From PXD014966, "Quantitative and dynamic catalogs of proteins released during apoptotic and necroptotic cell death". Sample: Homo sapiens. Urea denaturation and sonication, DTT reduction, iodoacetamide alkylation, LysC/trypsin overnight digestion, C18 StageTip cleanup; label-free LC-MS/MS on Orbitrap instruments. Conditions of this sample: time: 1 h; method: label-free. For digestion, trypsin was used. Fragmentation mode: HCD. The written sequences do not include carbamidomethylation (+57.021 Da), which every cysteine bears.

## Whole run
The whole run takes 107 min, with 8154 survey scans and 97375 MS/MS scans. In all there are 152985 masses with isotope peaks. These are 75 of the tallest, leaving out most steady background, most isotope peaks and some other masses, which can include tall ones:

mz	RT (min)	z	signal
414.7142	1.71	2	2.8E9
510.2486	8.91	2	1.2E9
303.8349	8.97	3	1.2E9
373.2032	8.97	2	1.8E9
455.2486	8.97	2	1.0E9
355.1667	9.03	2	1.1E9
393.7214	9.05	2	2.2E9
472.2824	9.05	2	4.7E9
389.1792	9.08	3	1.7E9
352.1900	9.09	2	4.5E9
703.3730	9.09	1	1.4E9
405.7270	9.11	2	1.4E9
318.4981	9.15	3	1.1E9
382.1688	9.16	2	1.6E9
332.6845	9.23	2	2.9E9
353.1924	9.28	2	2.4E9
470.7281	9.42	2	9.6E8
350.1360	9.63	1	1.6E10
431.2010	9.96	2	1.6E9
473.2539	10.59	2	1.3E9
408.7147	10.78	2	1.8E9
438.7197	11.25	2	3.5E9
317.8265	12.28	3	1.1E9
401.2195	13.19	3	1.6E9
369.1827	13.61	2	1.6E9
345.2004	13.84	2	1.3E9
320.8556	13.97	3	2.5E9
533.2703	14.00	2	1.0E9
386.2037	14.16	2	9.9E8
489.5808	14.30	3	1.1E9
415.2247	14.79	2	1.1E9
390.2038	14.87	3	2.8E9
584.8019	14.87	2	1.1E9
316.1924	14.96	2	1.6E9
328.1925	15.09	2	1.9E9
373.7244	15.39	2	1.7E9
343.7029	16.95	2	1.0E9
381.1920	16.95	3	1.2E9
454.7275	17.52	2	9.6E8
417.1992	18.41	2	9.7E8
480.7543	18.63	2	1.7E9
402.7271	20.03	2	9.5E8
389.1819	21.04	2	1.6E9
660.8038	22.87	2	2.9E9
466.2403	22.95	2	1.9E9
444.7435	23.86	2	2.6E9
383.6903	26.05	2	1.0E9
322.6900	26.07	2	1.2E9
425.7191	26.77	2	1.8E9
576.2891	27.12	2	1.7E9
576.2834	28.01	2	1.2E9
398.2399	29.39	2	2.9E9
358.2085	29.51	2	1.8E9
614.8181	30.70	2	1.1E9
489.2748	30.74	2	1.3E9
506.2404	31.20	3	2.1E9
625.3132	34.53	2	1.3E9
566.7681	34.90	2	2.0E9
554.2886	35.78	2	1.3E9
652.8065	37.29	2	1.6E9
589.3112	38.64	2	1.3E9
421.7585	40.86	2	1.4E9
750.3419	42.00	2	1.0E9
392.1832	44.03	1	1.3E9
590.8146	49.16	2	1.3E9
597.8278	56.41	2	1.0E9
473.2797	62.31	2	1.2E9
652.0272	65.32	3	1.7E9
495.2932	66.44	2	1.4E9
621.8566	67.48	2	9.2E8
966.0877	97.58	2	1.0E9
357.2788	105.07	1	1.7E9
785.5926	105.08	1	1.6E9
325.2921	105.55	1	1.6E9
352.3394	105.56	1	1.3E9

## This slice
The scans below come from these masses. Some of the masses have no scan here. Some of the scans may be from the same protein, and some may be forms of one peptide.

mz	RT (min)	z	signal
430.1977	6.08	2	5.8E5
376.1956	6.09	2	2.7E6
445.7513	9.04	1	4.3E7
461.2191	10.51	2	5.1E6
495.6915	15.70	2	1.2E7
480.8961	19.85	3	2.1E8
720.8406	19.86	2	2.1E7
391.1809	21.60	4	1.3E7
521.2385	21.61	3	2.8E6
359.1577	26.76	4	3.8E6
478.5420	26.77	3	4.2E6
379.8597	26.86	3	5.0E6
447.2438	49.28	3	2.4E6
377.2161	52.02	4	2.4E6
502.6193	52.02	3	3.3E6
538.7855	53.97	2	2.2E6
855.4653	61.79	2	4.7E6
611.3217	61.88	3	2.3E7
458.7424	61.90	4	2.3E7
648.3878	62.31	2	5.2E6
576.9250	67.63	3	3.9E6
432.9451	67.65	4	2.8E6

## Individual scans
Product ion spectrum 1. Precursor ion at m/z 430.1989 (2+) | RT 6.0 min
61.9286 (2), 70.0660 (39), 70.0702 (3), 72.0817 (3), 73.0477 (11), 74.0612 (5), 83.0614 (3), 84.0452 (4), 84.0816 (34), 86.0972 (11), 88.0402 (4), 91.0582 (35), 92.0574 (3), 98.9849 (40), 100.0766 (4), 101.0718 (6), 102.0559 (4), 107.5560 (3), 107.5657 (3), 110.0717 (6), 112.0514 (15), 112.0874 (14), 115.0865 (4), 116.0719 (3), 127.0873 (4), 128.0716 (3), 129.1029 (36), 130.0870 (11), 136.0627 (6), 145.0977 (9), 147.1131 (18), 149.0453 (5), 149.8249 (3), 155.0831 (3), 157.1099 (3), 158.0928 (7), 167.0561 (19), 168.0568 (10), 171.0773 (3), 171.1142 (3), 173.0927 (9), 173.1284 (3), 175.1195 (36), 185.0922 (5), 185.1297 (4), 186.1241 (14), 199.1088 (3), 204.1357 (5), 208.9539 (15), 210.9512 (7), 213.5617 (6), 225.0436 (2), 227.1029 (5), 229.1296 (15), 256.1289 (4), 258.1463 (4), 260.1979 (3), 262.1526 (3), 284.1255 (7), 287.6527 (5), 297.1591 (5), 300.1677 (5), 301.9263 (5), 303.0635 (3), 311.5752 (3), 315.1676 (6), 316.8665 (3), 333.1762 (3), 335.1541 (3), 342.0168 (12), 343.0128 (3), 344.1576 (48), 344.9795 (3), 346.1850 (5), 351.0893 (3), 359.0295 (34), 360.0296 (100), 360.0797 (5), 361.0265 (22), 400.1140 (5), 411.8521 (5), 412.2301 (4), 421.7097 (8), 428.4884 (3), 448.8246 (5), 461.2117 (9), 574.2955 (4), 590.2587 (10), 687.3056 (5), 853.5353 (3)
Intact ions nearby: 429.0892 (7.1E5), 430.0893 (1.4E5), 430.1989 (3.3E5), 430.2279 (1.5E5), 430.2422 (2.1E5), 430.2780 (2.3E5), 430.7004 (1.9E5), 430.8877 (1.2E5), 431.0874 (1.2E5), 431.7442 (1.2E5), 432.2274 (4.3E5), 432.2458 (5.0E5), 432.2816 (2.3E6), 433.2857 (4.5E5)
Fragment ions: [(175.1195, "y1 +R"), (346.1850, "y3 +NG"), (461.2117, "y4 +D"), (590.2587, "y5 +E"), (687.3056, "y6 +P"), (344.1576, "y6 2+"), (173.0927, "b2 +AT"), (157.1099, "y1-H2O"), (158.0928, "y1-NH3"), (335.1541, "y6-H2O 2+"), (155.0831, "b2-H2O"), (145.0977, "a2"), (70.0660, "P immonium"), (74.0612, "T immonium"), (84.0452, "E-H2O immonium"), (88.0402, "D immonium"), (102.0559, "E immonium"), (112.0874, "R-NH3 immonium")]
Peptide call: ATPEDNGR
Reliability: 95%

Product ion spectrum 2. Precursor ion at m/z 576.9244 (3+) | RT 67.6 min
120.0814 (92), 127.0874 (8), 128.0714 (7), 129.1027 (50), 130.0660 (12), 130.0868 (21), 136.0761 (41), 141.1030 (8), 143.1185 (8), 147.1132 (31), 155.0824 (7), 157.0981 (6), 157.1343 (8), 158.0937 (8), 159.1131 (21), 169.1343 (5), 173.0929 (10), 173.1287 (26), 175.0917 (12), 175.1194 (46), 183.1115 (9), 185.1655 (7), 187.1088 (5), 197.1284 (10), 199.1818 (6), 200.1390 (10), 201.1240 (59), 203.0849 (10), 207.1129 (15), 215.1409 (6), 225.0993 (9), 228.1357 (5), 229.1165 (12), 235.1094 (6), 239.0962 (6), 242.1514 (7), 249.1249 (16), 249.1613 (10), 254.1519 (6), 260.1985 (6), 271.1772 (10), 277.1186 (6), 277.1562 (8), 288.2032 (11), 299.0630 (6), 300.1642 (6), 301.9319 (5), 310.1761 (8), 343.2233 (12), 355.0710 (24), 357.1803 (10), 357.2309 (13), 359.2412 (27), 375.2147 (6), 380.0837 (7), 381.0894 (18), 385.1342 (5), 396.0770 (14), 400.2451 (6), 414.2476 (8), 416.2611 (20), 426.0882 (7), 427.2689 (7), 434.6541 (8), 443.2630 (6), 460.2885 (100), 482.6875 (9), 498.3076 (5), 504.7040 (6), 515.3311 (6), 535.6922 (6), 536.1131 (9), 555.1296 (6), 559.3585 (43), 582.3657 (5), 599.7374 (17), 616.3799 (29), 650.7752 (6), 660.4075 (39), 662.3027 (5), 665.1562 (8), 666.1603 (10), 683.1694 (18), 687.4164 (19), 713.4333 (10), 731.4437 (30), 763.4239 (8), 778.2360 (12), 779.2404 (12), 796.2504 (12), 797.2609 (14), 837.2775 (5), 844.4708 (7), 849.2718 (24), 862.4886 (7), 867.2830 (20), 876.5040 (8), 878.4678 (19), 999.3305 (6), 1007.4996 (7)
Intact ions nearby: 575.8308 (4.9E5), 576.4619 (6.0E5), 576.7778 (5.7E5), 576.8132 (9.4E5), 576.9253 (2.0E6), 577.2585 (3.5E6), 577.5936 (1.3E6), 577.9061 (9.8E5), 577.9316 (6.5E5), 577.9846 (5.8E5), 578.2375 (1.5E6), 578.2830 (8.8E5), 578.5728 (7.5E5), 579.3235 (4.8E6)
Fragment ions: [(175.1194, "y1 +R"), (288.2032, "y2 +L"), (359.2412, "y3 +A"), (460.2885, "y4 +T"), (559.3585, "y5 +V"), (660.4075, "y6 +T"), (731.4437, "y7 +A"), (862.4886, "y8 +M"), (235.1094, "b2 +FS"), (683.1694, "b5 +HE(fe)E"), (796.2504, "b6 +I"), (867.2830, "b7 +A"), (158.0937, "y1-NH3"), (271.1772, "y2-NH3"), (443.2630, "y4-NH3"), (713.4333, "y7-H2O"), (844.4708, "y8-H2O"), (536.1131, "b4-H2O"), (665.1562, "b5-H2O"), (778.2360, "b6-H2O"), (849.2718, "b7-H2O"), (207.1129, "a2"), (120.0814, "F immonium"), (779.2404, "b6-H2O M+1")]
Peptide call: FSHEEIAMATVTALR with an iron(III) ion in place of three protons (+52.911 Da) (unlocalised)
Reliability: 90%

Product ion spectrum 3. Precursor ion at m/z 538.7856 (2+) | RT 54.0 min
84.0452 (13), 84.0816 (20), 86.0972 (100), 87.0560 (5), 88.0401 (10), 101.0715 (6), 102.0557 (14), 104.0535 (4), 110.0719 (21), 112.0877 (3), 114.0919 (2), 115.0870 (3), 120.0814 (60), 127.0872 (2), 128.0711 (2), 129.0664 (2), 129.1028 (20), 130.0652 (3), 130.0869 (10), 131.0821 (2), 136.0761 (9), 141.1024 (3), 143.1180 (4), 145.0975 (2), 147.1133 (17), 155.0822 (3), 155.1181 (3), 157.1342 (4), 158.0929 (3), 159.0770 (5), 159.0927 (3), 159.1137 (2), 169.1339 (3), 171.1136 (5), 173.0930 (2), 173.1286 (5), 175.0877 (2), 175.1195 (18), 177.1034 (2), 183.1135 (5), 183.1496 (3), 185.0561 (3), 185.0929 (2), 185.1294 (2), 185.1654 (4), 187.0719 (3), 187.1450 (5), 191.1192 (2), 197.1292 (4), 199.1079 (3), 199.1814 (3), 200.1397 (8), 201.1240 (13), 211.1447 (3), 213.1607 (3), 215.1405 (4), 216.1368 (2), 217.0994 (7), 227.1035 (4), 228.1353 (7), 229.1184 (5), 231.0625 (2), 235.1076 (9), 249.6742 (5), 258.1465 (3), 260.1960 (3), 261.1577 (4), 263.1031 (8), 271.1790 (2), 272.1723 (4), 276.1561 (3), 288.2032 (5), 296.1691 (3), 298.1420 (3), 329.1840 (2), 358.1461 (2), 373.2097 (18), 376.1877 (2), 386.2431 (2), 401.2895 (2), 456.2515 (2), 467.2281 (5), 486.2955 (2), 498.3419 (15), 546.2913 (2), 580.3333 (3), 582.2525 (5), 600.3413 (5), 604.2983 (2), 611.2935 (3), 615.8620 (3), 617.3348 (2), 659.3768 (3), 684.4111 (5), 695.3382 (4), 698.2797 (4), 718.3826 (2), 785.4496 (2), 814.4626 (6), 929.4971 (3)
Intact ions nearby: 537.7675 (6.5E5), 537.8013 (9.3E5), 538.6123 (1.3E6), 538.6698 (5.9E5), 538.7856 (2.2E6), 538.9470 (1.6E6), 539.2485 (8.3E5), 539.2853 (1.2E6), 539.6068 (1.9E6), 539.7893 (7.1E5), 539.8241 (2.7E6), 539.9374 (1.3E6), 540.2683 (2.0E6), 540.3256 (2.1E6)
Fragment ions: [(147.1133, "y1 +K"), (276.1561, "y2 +E"), (373.2097, "y3 +P"), (486.2955, "y4 +L"), (600.3413, "y5 +N"), (814.4626, "y7 +TI"), (929.4971, "y8 +D"), (263.1031, "b2 +FD"), (129.1028, "y1-H2O"), (130.0869, "y1-NH3"), (258.1465, "y2-H2O"), (456.2515, "y8-H2O 2+"), (235.1076, "a2"), (329.1840, "internal-TIN"), (84.0452, "E-H2O immonium"), (84.0816, "K-NH3 immonium"), (86.0972, "L/I immonium"), (87.0560, "N immonium"), (88.0401, "D immonium"), (102.0557, "E immonium"), (120.0814, "F immonium")]
Peptide call: FDTINLPEK
Reliability: 95%

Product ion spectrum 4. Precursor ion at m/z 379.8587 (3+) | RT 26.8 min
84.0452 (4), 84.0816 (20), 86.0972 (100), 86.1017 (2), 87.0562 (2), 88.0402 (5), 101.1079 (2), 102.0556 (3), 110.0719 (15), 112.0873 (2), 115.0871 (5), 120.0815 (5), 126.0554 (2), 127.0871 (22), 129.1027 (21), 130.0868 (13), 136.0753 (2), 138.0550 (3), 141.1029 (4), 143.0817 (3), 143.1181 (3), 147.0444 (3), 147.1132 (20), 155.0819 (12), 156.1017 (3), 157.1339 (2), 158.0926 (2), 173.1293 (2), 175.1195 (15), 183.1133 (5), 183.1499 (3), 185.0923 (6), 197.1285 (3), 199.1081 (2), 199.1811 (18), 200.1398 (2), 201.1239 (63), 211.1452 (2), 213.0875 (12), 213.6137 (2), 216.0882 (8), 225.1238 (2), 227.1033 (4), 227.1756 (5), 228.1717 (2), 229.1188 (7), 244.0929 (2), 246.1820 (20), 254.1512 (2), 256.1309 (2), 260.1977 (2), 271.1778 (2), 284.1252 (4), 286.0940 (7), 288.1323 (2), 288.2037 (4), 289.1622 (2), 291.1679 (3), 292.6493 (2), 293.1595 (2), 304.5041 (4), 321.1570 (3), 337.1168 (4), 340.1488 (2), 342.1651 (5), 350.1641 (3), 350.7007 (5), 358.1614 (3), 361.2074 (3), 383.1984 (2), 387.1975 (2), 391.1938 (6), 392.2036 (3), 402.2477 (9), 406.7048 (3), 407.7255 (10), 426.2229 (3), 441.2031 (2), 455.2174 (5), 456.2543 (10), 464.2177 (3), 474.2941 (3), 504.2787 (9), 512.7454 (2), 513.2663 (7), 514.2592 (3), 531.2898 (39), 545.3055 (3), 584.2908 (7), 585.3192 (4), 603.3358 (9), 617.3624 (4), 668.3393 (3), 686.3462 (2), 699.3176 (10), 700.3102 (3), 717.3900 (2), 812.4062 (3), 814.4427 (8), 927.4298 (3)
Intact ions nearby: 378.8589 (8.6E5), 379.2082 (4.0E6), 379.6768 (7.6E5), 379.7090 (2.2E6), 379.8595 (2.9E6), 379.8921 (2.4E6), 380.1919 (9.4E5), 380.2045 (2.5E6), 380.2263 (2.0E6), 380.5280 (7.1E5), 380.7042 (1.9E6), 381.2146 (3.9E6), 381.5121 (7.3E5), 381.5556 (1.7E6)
Fragment ions: [(175.1195, "y1 +R"), (289.1622, "y2 +N"), (426.2229, "y3 +H"), (213.6137, "y3 2+"), (584.2908, "y5 +AS"), (292.6493, "y5 2+"), (699.3176, "y6 +D"), (350.1641, "y6 2+"), (812.4062, "y7 +I"), (406.7048, "y7 2+"), (927.4298, "y8 +D"), (464.2177, "y8 2+"), (512.7454, "y9 2+ +P"), (342.1651, "y9 3+"), (211.1452, "b2 +IP"), (158.0926, "y1-NH3"), (455.2174, "y8-H2O 2+"), (183.1499, "a2"), (86.0972, "L/I immonium"), (87.0562, "N immonium"), (88.0402, "D immonium"), (110.0719, "H immonium"), (112.0873, "R-NH3 immonium")]
Peptide call: IPDIDASHNR
Reliability: 99%

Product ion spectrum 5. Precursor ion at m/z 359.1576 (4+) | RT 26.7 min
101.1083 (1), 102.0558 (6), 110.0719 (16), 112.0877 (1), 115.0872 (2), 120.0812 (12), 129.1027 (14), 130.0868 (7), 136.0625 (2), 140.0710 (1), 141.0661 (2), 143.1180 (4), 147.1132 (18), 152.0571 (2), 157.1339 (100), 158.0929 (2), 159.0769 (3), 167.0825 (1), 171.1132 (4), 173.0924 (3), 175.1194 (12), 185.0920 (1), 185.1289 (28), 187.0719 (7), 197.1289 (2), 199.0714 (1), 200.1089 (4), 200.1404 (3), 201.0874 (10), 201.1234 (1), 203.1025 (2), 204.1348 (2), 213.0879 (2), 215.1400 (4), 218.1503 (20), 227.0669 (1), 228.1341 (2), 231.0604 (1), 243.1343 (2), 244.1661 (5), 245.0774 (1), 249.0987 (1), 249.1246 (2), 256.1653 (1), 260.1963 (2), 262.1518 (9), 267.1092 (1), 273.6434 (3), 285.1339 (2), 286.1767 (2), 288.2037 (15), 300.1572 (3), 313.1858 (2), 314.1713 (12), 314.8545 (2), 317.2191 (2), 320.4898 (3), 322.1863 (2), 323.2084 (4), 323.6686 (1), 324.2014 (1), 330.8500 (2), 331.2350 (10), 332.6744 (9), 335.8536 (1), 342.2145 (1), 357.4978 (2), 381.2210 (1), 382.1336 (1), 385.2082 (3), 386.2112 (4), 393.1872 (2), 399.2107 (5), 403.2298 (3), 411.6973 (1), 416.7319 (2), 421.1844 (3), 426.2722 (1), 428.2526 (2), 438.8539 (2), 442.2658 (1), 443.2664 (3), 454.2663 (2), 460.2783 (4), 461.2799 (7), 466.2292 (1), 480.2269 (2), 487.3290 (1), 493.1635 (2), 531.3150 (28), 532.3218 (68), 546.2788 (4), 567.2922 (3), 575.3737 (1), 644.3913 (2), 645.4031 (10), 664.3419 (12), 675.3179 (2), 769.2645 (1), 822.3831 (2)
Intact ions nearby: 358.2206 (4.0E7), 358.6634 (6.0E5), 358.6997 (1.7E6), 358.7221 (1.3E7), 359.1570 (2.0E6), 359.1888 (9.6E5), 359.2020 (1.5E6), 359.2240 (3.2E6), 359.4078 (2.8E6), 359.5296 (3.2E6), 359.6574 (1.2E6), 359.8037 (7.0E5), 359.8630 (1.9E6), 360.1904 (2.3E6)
Fragment ions: [(175.1194, "y1 +R"), (262.1518, "y2 +S"), (399.2107, "y3 +H"), (200.1089, "y3 2+"), (546.2788, "y4 +F"), (273.6434, "y4 2+"), (675.3179, "y5 +E"), (822.3831, "y6 +F"), (411.6973, "y6 2+"), (480.2269, "y7 2+ +H"), (320.4898, "y7 3+"), (158.0929, "y1-NH3"), (213.0879, "b2-H2O"), (203.1025, "a2"), (102.0558, "E immonium"), (110.0719, "H immonium"), (112.0877, "R-NH3 immonium"), (120.0812, "F immonium")]
Peptide call: TEDEHFEFHSR
Reliability: 90%

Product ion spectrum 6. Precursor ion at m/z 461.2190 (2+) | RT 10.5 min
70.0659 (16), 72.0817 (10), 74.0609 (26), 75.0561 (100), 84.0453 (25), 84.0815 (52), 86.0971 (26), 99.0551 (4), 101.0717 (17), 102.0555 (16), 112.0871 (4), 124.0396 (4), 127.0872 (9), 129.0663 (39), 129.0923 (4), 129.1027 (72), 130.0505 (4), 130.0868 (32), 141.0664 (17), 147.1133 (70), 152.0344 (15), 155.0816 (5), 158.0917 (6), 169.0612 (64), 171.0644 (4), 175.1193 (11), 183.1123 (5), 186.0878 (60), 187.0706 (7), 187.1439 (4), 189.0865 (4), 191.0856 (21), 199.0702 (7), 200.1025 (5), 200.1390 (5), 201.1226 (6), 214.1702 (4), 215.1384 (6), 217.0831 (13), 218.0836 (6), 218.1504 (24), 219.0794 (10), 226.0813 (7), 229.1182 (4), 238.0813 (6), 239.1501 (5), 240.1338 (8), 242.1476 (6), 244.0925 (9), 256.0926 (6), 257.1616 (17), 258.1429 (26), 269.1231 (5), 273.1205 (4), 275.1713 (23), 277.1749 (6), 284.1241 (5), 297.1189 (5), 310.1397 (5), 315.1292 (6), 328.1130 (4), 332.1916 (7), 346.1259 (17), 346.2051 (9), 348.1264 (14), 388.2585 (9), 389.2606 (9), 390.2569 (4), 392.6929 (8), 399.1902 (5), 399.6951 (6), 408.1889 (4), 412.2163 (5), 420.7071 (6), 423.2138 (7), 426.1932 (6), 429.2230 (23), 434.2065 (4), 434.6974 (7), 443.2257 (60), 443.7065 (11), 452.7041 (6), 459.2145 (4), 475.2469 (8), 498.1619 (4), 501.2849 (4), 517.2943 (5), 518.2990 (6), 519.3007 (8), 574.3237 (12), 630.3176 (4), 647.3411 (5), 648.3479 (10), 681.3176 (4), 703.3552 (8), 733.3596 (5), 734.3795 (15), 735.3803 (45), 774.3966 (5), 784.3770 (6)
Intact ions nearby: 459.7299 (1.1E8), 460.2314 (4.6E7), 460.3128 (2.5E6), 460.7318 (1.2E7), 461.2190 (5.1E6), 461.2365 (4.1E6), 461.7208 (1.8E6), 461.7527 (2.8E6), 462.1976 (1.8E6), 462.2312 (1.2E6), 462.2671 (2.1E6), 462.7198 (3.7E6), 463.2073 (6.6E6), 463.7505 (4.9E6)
Fragment ions: [(147.1133, "y1 +K"), (275.1713, "y2 +Q"), (346.2051, "y3 +A"), (475.2469, "y4 +E"), (574.3237, "y5 +V"), (703.3552, "y6 +E"), (774.3966, "y7 +A"), (219.0794, "b2 +M(ox)A"), (348.1264, "b3 +E"), (129.1027, "y1-H2O"), (130.0868, "y1-NH3"), (257.1616, "y2-H2O"), (258.1429, "y2-NH3"), (155.0816, "b2-CH4SO"), (284.1241, "b3-CH4SO"), (191.0856, "a2"), (429.2230, "prec-CH4SO 2+"), (452.7041, "prec-NH3 2+"), (72.0817, "V immonium"), (84.0453, "E-H2O immonium"), (84.0815, "K-NH3 immonium"), (101.0717, "Q immonium"), (102.0555, "E immonium")]
Peptide call: M(ox)AEVEAQK
Reliability: 99%

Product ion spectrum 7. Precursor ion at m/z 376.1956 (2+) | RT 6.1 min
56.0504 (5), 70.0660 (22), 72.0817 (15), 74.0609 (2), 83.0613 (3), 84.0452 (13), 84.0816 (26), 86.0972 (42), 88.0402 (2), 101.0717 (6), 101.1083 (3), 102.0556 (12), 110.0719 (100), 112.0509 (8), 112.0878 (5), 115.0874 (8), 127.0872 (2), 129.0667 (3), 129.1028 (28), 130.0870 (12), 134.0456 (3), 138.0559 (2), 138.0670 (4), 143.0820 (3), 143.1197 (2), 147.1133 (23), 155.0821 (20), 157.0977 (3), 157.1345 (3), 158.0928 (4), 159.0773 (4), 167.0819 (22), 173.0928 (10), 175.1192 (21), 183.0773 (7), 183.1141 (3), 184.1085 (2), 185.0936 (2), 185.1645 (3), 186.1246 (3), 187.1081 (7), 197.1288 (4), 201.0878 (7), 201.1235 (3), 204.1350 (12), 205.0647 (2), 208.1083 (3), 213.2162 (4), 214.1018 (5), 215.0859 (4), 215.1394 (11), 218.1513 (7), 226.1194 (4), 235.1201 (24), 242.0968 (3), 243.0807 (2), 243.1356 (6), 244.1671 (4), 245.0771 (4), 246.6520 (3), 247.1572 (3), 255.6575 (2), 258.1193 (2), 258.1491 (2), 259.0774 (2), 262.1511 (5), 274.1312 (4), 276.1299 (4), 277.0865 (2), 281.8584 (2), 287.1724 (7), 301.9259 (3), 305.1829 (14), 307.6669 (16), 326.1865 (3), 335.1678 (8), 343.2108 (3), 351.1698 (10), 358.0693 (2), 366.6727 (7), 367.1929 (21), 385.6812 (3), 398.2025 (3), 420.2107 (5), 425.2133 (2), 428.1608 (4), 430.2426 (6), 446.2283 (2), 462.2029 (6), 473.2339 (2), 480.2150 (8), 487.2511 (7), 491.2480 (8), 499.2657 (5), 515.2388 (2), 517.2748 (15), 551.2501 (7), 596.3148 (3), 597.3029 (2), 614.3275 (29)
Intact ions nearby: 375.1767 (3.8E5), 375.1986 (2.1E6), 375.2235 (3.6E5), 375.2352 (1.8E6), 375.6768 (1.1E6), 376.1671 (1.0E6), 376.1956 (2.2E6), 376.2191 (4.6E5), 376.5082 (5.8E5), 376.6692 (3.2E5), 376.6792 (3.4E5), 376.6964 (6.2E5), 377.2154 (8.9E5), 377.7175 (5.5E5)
Fragment ions: [(175.1192, "y1 +R"), (343.2108, "y3 +PA"), (430.2426, "y4 +S"), (517.2748, "y5 +S"), (614.3275, "y6 +P"), (307.6669, "y6 2+"), (235.1201, "b2 +HP"), (158.0928, "y1-NH3"), (326.1865, "y3-NH3"), (499.2657, "y5-H2O"), (596.3148, "y6-H2O"), (597.3029, "y6-NH3"), (367.1929, "prec-H2O 2+"), (70.0660, "P immonium"), (110.0719, "H immonium"), (112.0878, "R-NH3 immonium")]
Peptide call: HPSSPAR
Reliability: 98%

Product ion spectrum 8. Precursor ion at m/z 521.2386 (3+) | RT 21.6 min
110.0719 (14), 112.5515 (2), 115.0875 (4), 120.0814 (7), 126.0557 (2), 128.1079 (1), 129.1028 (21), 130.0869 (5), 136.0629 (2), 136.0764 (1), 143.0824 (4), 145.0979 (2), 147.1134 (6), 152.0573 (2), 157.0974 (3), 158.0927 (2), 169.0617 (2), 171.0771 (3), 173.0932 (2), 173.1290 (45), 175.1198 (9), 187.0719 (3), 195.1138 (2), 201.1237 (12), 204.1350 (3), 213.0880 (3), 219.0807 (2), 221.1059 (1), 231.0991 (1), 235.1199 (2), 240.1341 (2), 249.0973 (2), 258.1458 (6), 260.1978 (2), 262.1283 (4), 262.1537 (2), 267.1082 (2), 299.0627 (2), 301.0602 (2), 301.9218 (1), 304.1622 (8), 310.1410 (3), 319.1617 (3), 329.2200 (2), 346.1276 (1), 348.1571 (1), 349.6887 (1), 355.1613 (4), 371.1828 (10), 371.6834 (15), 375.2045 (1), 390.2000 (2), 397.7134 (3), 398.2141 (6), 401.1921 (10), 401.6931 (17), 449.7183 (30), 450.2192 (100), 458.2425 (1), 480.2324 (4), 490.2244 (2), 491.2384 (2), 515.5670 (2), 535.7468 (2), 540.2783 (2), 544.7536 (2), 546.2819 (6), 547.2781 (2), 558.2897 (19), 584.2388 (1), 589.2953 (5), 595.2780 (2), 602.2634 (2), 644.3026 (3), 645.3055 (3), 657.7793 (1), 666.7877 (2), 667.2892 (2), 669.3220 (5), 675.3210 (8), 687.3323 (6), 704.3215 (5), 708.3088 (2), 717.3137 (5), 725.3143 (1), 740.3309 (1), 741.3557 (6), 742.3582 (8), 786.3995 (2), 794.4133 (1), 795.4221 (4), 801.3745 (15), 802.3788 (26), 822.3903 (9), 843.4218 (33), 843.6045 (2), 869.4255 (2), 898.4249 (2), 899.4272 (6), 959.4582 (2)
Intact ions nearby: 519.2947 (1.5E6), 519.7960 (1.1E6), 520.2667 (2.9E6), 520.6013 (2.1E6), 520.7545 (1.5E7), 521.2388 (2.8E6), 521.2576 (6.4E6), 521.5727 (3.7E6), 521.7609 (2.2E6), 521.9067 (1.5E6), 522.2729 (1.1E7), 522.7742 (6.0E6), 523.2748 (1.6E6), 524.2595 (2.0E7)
Against scan 5, this peptide measures about 128.09 Da heavier. The peaks in common include scan 5's y1, y2, y4, y5, y6 and y7 2+.
Fragment ions: [(175.1198, "y1 +R"), (262.1537, "y2 +S"), (546.2819, "y4 +FH"), (675.3210, "y5 +E"), (822.3903, "y6 +F"), (959.4582, "y7 +H"), (480.2324, "y7 2+"), (544.7536, "y8 2+ +E"), (602.2634, "y9 2+ +D"), (666.7877, "y10 2+ +E"), (717.3137, "y11 2+ +T"), (740.3309, "b6"), (158.0927, "y1-NH3"), (535.7468, "y8-H2O 2+"), (657.7793, "y10-H2O 2+"), (708.3088, "y11-H2O 2+"), (515.5670, "prec-NH3 3+"), (110.0719, "H immonium"), (120.0814, "F immonium"), (667.2892, "y10 2+ M+1")]
Peptide call: KTEDEHFEFHSR
Reliability: 90%

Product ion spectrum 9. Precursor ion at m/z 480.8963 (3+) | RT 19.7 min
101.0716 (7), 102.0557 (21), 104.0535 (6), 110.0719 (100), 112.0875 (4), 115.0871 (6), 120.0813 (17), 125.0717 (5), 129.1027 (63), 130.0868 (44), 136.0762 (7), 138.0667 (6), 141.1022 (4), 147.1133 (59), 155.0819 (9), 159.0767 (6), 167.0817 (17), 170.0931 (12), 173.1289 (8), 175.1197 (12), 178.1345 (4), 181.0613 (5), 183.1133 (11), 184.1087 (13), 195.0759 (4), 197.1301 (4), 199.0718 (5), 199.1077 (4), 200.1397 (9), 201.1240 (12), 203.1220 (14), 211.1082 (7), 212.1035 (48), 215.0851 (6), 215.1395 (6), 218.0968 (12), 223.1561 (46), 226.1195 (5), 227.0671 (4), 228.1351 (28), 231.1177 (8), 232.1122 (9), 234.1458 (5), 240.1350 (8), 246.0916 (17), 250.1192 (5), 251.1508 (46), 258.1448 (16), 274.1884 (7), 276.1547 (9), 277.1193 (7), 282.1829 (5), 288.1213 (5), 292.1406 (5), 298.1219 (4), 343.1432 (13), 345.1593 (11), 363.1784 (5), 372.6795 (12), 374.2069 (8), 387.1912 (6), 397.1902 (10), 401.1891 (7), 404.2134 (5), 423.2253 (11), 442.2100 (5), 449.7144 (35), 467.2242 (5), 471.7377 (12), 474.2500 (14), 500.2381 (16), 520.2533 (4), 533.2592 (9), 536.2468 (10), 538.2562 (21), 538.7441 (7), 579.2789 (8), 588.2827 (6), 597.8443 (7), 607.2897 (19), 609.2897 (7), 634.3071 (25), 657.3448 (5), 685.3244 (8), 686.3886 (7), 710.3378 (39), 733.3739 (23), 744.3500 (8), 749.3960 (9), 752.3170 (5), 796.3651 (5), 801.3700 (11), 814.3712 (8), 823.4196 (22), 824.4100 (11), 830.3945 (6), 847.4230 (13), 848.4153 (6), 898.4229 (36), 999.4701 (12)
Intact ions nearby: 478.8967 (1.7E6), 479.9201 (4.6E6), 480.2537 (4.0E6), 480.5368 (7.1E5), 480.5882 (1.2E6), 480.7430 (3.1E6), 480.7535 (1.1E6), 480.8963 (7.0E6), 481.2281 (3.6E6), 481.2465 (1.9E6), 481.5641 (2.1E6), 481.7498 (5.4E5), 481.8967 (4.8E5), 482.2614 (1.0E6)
Fragment ions: [(147.1133, "y1 +K"), (536.2468, "y4 +CTQ"), (607.2897, "y5 +A"), (744.3500, "y6 +H"), (372.6795, "y6 2+"), (801.3700, "y7 +G"), (401.1891, "y7 2+"), (898.4229, "y8 +P"), (449.7144, "y8 2+"), (999.4701, "y9 +T"), (500.2381, "y9 2+"), (212.1035, "b2 +PN"), (343.1432, "b3 +M"), (442.2100, "b4 +V"), (129.1027, "y1-H2O"), (130.0868, "y1-NH3"), (258.1448, "y2-NH3"), (195.0759, "b2-NH3"), (184.1087, "a2"), (292.1406, "internal-PGH"), (345.1593, "internal-NMV"), (363.1784, "internal-PGHA"), (101.0716, "Q immonium"), (104.0535, "M immonium"), (110.0719, "H immonium")]
Peptide call: PNMVTPGHACTQK
Reliability: 99%

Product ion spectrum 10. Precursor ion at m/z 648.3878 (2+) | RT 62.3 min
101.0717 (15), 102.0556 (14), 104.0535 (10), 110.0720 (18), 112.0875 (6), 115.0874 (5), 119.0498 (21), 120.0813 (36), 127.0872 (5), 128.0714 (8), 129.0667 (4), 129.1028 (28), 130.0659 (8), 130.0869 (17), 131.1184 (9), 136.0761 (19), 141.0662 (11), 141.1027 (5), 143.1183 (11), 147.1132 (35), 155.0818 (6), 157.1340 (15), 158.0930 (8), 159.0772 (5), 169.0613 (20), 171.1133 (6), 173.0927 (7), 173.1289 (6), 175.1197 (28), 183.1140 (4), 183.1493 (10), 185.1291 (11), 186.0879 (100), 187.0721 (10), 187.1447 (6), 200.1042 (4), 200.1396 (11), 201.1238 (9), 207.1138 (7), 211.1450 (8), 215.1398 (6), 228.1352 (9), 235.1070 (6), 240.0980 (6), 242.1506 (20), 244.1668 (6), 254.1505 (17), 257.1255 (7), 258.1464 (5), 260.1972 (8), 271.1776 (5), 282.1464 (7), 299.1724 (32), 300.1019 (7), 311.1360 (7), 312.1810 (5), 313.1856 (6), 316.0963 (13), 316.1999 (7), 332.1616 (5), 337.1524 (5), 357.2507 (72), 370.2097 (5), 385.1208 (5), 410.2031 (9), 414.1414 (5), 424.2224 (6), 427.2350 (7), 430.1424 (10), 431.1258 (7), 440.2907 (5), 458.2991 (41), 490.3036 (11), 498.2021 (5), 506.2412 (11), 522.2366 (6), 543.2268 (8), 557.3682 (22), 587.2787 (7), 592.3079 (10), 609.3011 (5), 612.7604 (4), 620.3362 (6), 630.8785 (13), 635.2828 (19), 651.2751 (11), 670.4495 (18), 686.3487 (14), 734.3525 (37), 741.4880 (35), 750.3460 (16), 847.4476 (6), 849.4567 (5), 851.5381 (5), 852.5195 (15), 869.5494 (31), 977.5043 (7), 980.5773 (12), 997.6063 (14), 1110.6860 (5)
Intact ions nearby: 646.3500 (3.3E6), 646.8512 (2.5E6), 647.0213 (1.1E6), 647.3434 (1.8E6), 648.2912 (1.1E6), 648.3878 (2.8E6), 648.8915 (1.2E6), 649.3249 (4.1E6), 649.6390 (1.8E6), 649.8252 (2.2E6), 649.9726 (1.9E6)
Fragment ions: [(147.1132, "y1 +K"), (260.1972, "y2 +L"), (357.2507, "y3 +P"), (458.2991, "y4 +T"), (557.3682, "y5 +V"), (670.4495, "y6 +I"), (741.4880, "y7 +A"), (869.5494, "y8 +Q"), (997.6063, "y9 +Q"), (1110.6860, "y10 +L"), (186.0879, "b2 +AN"), (299.1724, "b3 +L"), (427.2350, "b4 +Q"), (129.1028, "y1-H2O"), (130.0869, "y1-NH3"), (440.2907, "y4-H2O"), (851.5381, "y8-H2O"), (852.5195, "y8-NH3"), (980.5773, "y9-NH3"), (490.3036, "y9-H2O 2+"), (169.0613, "b2-NH3"), (282.1464, "b3-NH3"), (410.2031, "b4-NH3"), (609.3011, "b6-NH3"), (158.0930, "a2"), (271.1776, "a3"), (157.1340, "internal-AI-CO"), (173.1289, "internal-VT-CO"), (183.1140, "internal-VT-H2O"), (183.1493, "internal-PL-CO"), (185.1291, "internal-AI"), (200.1042, "internal-QA"), (200.1396, "internal-NL-CO"), (201.1238, "internal-VT"), (211.1450, "internal-PL"), (228.1352, "internal-NL"), (242.1506, "internal-LQ"), (257.1255, "internal-QQ"), (313.1856, "internal-QAI"), (370.2097, "internal-LQQ"), (101.0717, "Q immonium")]
Peptide call: ANLQQAIVTPLK
Reliability: 99%

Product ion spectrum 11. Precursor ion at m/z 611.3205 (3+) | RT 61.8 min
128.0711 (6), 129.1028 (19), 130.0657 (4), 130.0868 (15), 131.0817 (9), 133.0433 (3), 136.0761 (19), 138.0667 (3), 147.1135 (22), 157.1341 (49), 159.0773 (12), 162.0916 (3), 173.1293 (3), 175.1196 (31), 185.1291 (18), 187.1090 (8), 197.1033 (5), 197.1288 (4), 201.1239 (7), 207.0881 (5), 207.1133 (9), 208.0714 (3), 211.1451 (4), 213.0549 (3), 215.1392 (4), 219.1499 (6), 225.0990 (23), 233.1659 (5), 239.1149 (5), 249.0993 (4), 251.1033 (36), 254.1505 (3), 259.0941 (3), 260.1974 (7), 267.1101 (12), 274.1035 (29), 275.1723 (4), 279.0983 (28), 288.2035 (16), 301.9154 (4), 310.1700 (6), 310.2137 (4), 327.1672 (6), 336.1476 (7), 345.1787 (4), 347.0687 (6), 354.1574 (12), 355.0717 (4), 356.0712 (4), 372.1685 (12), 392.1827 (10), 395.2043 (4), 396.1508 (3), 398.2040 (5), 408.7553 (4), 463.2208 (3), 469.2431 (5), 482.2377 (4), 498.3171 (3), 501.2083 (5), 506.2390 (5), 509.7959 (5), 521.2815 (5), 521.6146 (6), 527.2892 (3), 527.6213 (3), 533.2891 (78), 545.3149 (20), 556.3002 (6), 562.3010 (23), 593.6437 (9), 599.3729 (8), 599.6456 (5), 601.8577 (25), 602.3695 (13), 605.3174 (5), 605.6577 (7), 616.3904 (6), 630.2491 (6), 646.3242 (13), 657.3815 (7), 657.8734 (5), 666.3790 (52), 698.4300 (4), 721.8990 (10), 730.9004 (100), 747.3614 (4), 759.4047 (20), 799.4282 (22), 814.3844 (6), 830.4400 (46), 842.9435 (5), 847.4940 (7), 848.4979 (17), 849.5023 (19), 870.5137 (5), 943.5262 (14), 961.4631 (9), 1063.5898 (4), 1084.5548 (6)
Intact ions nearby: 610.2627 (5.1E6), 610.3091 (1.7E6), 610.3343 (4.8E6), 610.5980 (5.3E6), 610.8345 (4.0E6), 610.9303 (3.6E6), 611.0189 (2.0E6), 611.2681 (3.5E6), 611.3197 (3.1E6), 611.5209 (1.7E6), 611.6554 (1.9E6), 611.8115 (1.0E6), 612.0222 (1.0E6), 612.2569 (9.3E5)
Fragment ions: [(175.1196, "y1 +R"), (616.3904, "y5"), (408.7553, "y7 2+ +TV"), (509.7959, "y9 2+ +MA"), (545.3149, "y10 2+ +A"), (601.8577, "y11 2+ +I"), (666.3790, "y12 2+ +E"), (730.9004, "y13 2+ +E"), (799.4282, "y14 2+ +H"), (533.2891, "y14 3+"), (842.9435, "y15 2+ +S"), (562.3010, "y15 3+"), (372.1685, "b3 +FSH"), (501.2083, "b4 +E"), (630.2491, "b5 +E"), (814.3844, "b7 +IA"), (498.3171, "y4-NH3"), (698.4300, "y6-NH3"), (870.5137, "y8-NH3"), (721.8990, "y13-H2O 2+"), (354.1574, "b3-H2O"), (207.1133, "a2"), (605.3174, "prec-H2O 3+"), (396.1508, "internal-HEE"), (605.6577, "prec-H2O 3+ M+1")]
Peptide call: FSHEEIAMATVTALRR
Reliability: 99%

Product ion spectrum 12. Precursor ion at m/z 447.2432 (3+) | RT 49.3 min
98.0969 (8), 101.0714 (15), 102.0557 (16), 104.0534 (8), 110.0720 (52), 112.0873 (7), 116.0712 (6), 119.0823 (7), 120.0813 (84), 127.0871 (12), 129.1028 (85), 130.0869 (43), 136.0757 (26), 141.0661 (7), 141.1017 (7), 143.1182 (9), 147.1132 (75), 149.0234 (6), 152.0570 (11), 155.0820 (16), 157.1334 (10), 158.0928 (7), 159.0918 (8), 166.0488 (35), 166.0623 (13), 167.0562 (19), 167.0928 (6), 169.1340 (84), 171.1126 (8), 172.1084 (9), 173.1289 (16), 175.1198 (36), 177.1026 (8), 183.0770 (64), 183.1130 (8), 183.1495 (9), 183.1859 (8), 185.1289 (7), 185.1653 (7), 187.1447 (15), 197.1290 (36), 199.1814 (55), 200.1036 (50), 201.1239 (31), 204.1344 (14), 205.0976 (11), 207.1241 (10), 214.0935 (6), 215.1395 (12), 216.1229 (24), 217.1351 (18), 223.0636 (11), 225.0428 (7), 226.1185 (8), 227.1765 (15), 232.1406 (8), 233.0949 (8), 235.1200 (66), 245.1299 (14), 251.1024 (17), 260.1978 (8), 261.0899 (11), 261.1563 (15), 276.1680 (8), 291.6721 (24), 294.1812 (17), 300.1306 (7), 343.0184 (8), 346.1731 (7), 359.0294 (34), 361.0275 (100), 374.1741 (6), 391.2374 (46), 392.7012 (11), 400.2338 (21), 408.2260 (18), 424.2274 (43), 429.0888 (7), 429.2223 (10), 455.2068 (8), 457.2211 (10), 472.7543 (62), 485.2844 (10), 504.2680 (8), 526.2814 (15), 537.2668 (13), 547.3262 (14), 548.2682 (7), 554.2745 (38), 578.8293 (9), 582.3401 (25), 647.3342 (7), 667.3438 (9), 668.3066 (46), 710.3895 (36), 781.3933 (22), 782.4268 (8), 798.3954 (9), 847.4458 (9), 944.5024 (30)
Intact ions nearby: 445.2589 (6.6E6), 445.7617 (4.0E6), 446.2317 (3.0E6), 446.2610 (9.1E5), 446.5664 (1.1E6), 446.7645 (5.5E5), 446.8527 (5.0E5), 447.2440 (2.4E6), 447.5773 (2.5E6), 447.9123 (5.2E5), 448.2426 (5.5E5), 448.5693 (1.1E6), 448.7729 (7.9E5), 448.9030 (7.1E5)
Fragment ions: [(147.1132, "y1 +K"), (294.1812, "y2 +F"), (391.2374, "y3 +P"), (547.3262, "y5 +GV"), (710.3895, "y6 +Y"), (847.4458, "y7 +H"), (424.2274, "y7 2+"), (944.5024, "y8 +P"), (472.7543, "y8 2+"), (200.1036, "b2 +AQ"), (129.1028, "y1-H2O"), (130.0869, "y1-NH3"), (183.0770, "b2-NH3"), (172.1084, "a2"), (455.2068, "internal-PHYG"), (457.2211, "internal-HYGV"), (554.2745, "internal-PHYGV"), (101.0714, "Q immonium"), (110.0720, "H immonium"), (120.0813, "F immonium"), (136.0757, "Y immonium")]
Peptide call: AQPVPHYGVPFK
Reliability: 99%

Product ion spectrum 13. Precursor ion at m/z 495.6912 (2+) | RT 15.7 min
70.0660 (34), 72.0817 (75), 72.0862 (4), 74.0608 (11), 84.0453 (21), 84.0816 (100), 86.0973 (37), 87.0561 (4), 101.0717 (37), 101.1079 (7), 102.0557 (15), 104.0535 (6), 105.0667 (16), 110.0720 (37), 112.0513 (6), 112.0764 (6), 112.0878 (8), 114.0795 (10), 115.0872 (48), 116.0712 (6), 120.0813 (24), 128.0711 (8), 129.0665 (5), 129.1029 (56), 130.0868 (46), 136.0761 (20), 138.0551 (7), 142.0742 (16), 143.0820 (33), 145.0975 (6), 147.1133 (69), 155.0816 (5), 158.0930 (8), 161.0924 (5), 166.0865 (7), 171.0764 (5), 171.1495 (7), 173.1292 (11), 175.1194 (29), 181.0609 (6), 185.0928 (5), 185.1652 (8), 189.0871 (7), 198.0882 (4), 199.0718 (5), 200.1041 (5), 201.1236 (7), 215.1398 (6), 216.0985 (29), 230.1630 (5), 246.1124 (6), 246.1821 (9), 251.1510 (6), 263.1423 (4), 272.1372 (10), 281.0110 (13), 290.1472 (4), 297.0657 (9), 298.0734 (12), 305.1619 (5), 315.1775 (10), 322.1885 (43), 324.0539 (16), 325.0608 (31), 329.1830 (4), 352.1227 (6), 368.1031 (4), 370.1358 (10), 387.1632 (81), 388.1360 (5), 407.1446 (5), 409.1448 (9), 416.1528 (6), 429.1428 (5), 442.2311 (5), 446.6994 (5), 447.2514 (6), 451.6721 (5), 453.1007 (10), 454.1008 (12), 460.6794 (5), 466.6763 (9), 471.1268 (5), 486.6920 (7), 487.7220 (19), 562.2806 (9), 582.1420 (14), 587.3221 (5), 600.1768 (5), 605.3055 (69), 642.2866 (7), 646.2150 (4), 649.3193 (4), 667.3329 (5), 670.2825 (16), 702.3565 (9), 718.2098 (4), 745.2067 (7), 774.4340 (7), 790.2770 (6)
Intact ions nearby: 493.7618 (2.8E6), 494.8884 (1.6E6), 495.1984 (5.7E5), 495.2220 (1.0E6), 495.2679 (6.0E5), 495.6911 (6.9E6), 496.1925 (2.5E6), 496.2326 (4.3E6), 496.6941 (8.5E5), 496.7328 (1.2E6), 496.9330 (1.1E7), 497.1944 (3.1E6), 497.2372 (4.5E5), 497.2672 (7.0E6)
Fragment ions: none made
Peptide call: none found

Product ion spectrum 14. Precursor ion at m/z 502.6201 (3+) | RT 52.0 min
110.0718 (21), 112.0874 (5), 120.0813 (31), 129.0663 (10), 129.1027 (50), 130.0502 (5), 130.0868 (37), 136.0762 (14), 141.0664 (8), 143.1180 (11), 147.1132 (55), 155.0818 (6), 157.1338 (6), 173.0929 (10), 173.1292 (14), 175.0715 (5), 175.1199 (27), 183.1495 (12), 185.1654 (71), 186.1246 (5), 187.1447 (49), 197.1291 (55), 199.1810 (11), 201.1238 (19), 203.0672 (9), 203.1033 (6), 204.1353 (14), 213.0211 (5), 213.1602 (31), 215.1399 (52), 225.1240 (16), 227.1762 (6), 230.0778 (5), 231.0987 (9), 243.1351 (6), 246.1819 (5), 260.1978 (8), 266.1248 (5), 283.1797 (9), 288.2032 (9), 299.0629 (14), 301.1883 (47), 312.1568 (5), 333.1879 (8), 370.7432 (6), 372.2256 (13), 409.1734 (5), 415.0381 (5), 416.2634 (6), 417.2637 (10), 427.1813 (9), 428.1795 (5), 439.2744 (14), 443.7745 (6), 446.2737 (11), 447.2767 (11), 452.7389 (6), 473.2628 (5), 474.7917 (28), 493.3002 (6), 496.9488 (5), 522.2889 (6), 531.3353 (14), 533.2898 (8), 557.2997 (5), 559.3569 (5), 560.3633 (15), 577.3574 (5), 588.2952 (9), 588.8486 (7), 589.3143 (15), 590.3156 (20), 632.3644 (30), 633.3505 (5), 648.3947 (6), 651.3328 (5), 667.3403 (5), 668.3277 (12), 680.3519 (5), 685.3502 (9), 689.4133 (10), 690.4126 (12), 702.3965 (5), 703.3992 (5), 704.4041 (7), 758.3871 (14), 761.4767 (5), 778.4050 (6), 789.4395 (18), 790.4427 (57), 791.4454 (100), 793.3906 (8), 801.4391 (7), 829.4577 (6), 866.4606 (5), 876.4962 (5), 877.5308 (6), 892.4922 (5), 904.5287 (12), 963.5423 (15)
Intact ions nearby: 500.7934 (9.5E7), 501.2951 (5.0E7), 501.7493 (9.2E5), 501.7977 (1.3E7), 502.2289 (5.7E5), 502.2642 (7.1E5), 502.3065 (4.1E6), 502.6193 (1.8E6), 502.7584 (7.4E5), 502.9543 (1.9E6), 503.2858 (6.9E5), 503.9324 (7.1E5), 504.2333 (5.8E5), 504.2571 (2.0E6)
Fragment ions: [(147.1132, "y1 +K"), (204.1353, "y2 +G"), (301.1883, "y3 +P"), (372.2256, "y4 +A"), (370.7432, "y7 2+ +RIV"), (439.2744, "y8 2+ +H"), (474.7917, "y9 2+ +A"), (531.3353, "y10 2+ +I"), (588.8486, "y11 2+ +D"), (632.3644, "y12 2+ +S"), (243.1351, "b2 +EL"), (129.1027, "y1-H2O"), (130.0868, "y1-NH3"), (186.1246, "y2-H2O"), (283.1797, "y3-H2O"), (225.1240, "b2-H2O"), (312.1568, "b3-H2O"), (427.1813, "b4-H2O"), (452.7389, "b8-H2O 2+"), (215.1399, "a2"), (496.9488, "prec-NH3 3+"), (110.0718, "H immonium"), (112.0874, "R-NH3 immonium")]
Peptide call: ELSDIAHRIVAPGK
Reliability: 99%

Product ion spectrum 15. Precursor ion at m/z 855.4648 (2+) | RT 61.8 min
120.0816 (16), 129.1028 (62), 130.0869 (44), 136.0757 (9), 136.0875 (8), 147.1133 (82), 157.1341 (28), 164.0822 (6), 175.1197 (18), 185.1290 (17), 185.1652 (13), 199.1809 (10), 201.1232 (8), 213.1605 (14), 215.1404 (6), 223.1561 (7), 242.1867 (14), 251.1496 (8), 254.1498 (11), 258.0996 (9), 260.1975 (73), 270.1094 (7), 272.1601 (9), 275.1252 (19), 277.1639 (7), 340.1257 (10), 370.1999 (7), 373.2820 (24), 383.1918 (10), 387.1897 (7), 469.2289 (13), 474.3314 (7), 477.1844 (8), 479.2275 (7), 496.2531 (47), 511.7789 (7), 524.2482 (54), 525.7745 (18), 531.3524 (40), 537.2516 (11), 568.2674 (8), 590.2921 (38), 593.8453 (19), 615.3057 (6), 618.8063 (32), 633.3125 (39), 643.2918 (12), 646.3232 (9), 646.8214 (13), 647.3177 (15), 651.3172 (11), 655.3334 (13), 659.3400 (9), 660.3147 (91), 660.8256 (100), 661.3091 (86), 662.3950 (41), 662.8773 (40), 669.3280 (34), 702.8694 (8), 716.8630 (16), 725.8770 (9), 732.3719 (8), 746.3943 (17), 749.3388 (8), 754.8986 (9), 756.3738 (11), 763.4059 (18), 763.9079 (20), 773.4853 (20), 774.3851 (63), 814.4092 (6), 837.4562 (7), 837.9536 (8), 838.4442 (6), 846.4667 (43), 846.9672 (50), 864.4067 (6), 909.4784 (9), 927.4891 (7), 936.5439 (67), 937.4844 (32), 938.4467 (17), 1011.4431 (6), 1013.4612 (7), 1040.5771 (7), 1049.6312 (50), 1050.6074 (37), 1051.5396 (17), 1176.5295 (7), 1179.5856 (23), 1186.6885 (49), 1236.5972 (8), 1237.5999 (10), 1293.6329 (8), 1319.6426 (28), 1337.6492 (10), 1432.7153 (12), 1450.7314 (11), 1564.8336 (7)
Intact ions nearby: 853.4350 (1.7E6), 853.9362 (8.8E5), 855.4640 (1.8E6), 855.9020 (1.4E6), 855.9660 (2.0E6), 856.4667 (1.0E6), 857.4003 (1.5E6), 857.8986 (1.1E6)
Fragment ions: [(147.1133, "y1 +K"), (260.1975, "y2 +L"), (373.2820, "y3 +L"), (474.3314, "y4 +T"), (531.3524, "y5 +G"), (773.4853, "y7 +LE"), (936.5439, "y8 +Y"), (1049.6312, "y9 +I"), (1186.6885, "y10 +H"), (593.8453, "y10 2+"), (763.4059, "y13 2+ +SDH"), (185.1290, "b2 +AL"), (272.1601, "b3 +S"), (387.1897, "b4 +D"), (524.2482, "b5 +H"), (661.3091, "b6 +H"), (774.3851, "b7 +I"), (469.2289, "b8 2+ +Y"), (525.7745, "b9 2+ +L"), (1179.5856, "b10 +E"), (590.2921, "b10 2+"), (1236.5972, "b11 +G"), (618.8063, "b11 2+"), (1337.6492, "b12 +T"), (669.3280, "b12 2+"), (1450.7314, "b13 +L"), (725.8770, "b13 2+"), (129.1028, "y1-H2O"), (130.0869, "y1-NH3"), (242.1867, "y2-H2O"), (754.8986, "y13-NH3 2+"), (254.1498, "b3-H2O"), (643.2918, "b6-H2O"), (756.3738, "b7-H2O"), (1319.6426, "b12-H2O"), (660.3147, "b12-H2O 2+"), (1432.7153, "b13-H2O"), (716.8630, "b13-H2O 2+"), (157.1341, "a2"), (496.2531, "a5"), (633.3125, "a6"), (746.3943, "a7"), (846.4667, "prec-H2O 2+"), (846.9672, "prec-NH3 2+"), (201.1232, "internal-LS"), (215.1404, "internal-TL"), (223.1561, "internal-HI-CO"), (251.1496, "internal-HI"), (275.1252, "internal-HH"), (340.1257, "internal-SDH"), (477.1844, "internal-SDHH"), (136.0757, "Y immonium"), (763.9079, "y13 2+ M+1"), (1237.5999, "b11 M+1")]
Peptide call: ALSDHHIYLEGTLLK
Reliability: 99%

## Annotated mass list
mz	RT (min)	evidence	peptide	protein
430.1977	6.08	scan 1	ATPEDNGR	ICAM1
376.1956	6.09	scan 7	HPSSPAR	TPX2
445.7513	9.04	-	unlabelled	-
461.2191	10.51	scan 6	M(ox)AEVEAQK	TPX2
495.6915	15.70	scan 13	unlabelled	-
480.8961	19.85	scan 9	PNMVTPGHACTQK	ALDOA
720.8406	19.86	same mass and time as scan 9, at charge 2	PNMVTPGHACTQK	ALDOA
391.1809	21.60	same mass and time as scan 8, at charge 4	KTEDEHFEFHSR	TPX2
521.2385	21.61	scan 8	KTEDEHFEFHSR	TPX2
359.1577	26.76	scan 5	TEDEHFEFHSR	TPX2
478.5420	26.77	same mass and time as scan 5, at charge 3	TEDEHFEFHSR	TPX2
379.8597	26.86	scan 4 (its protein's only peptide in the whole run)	IPDIDASHNR	EAF2 (rests on one peptide)
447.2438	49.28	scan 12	AQPVPHYGVPFK	TPX2
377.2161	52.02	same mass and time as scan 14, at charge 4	ELSDIAHRIVAPGK	ALDOA
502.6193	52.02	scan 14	ELSDIAHRIVAPGK	ALDOA
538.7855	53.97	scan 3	FDTINLPEK	TPX2
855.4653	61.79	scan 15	ALSDHHIYLEGTLLK	ALDOA
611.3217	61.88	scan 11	FSHEEIAMATVTALRR	ALDOA
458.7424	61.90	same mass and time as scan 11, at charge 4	FSHEEIAMATVTALRR	ALDOA
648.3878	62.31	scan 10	ANLQQAIVTPLK	TPX2
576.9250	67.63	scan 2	FSHEEIAMATVTALR plus an iron(III) ion in place of three protons (+52.911 Da), site not determined	ALDOA
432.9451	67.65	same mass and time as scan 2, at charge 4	FSHEEIAMATVTALR with an iron(III) ion in place of three protons (+52.911 Da); the site is not settled	ALDOA

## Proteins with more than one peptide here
- Scans 2, 9, 11, 14 and 15: 5 peptides of Fructose-bisphosphate aldolase A (ALDOA, P04075). These scans cover residues 15-28 and 216-259 of its 364 residues.
- Scans 3, 5, 6, 7, 8, 10 and 12: 7 peptides of Targeting protein for Xklp2 (TPX2, Q9ULW0). These scans cover residues 64-75, 290-296, 449-460, 513-524, 574-582 and 678-685 of its 747 residues.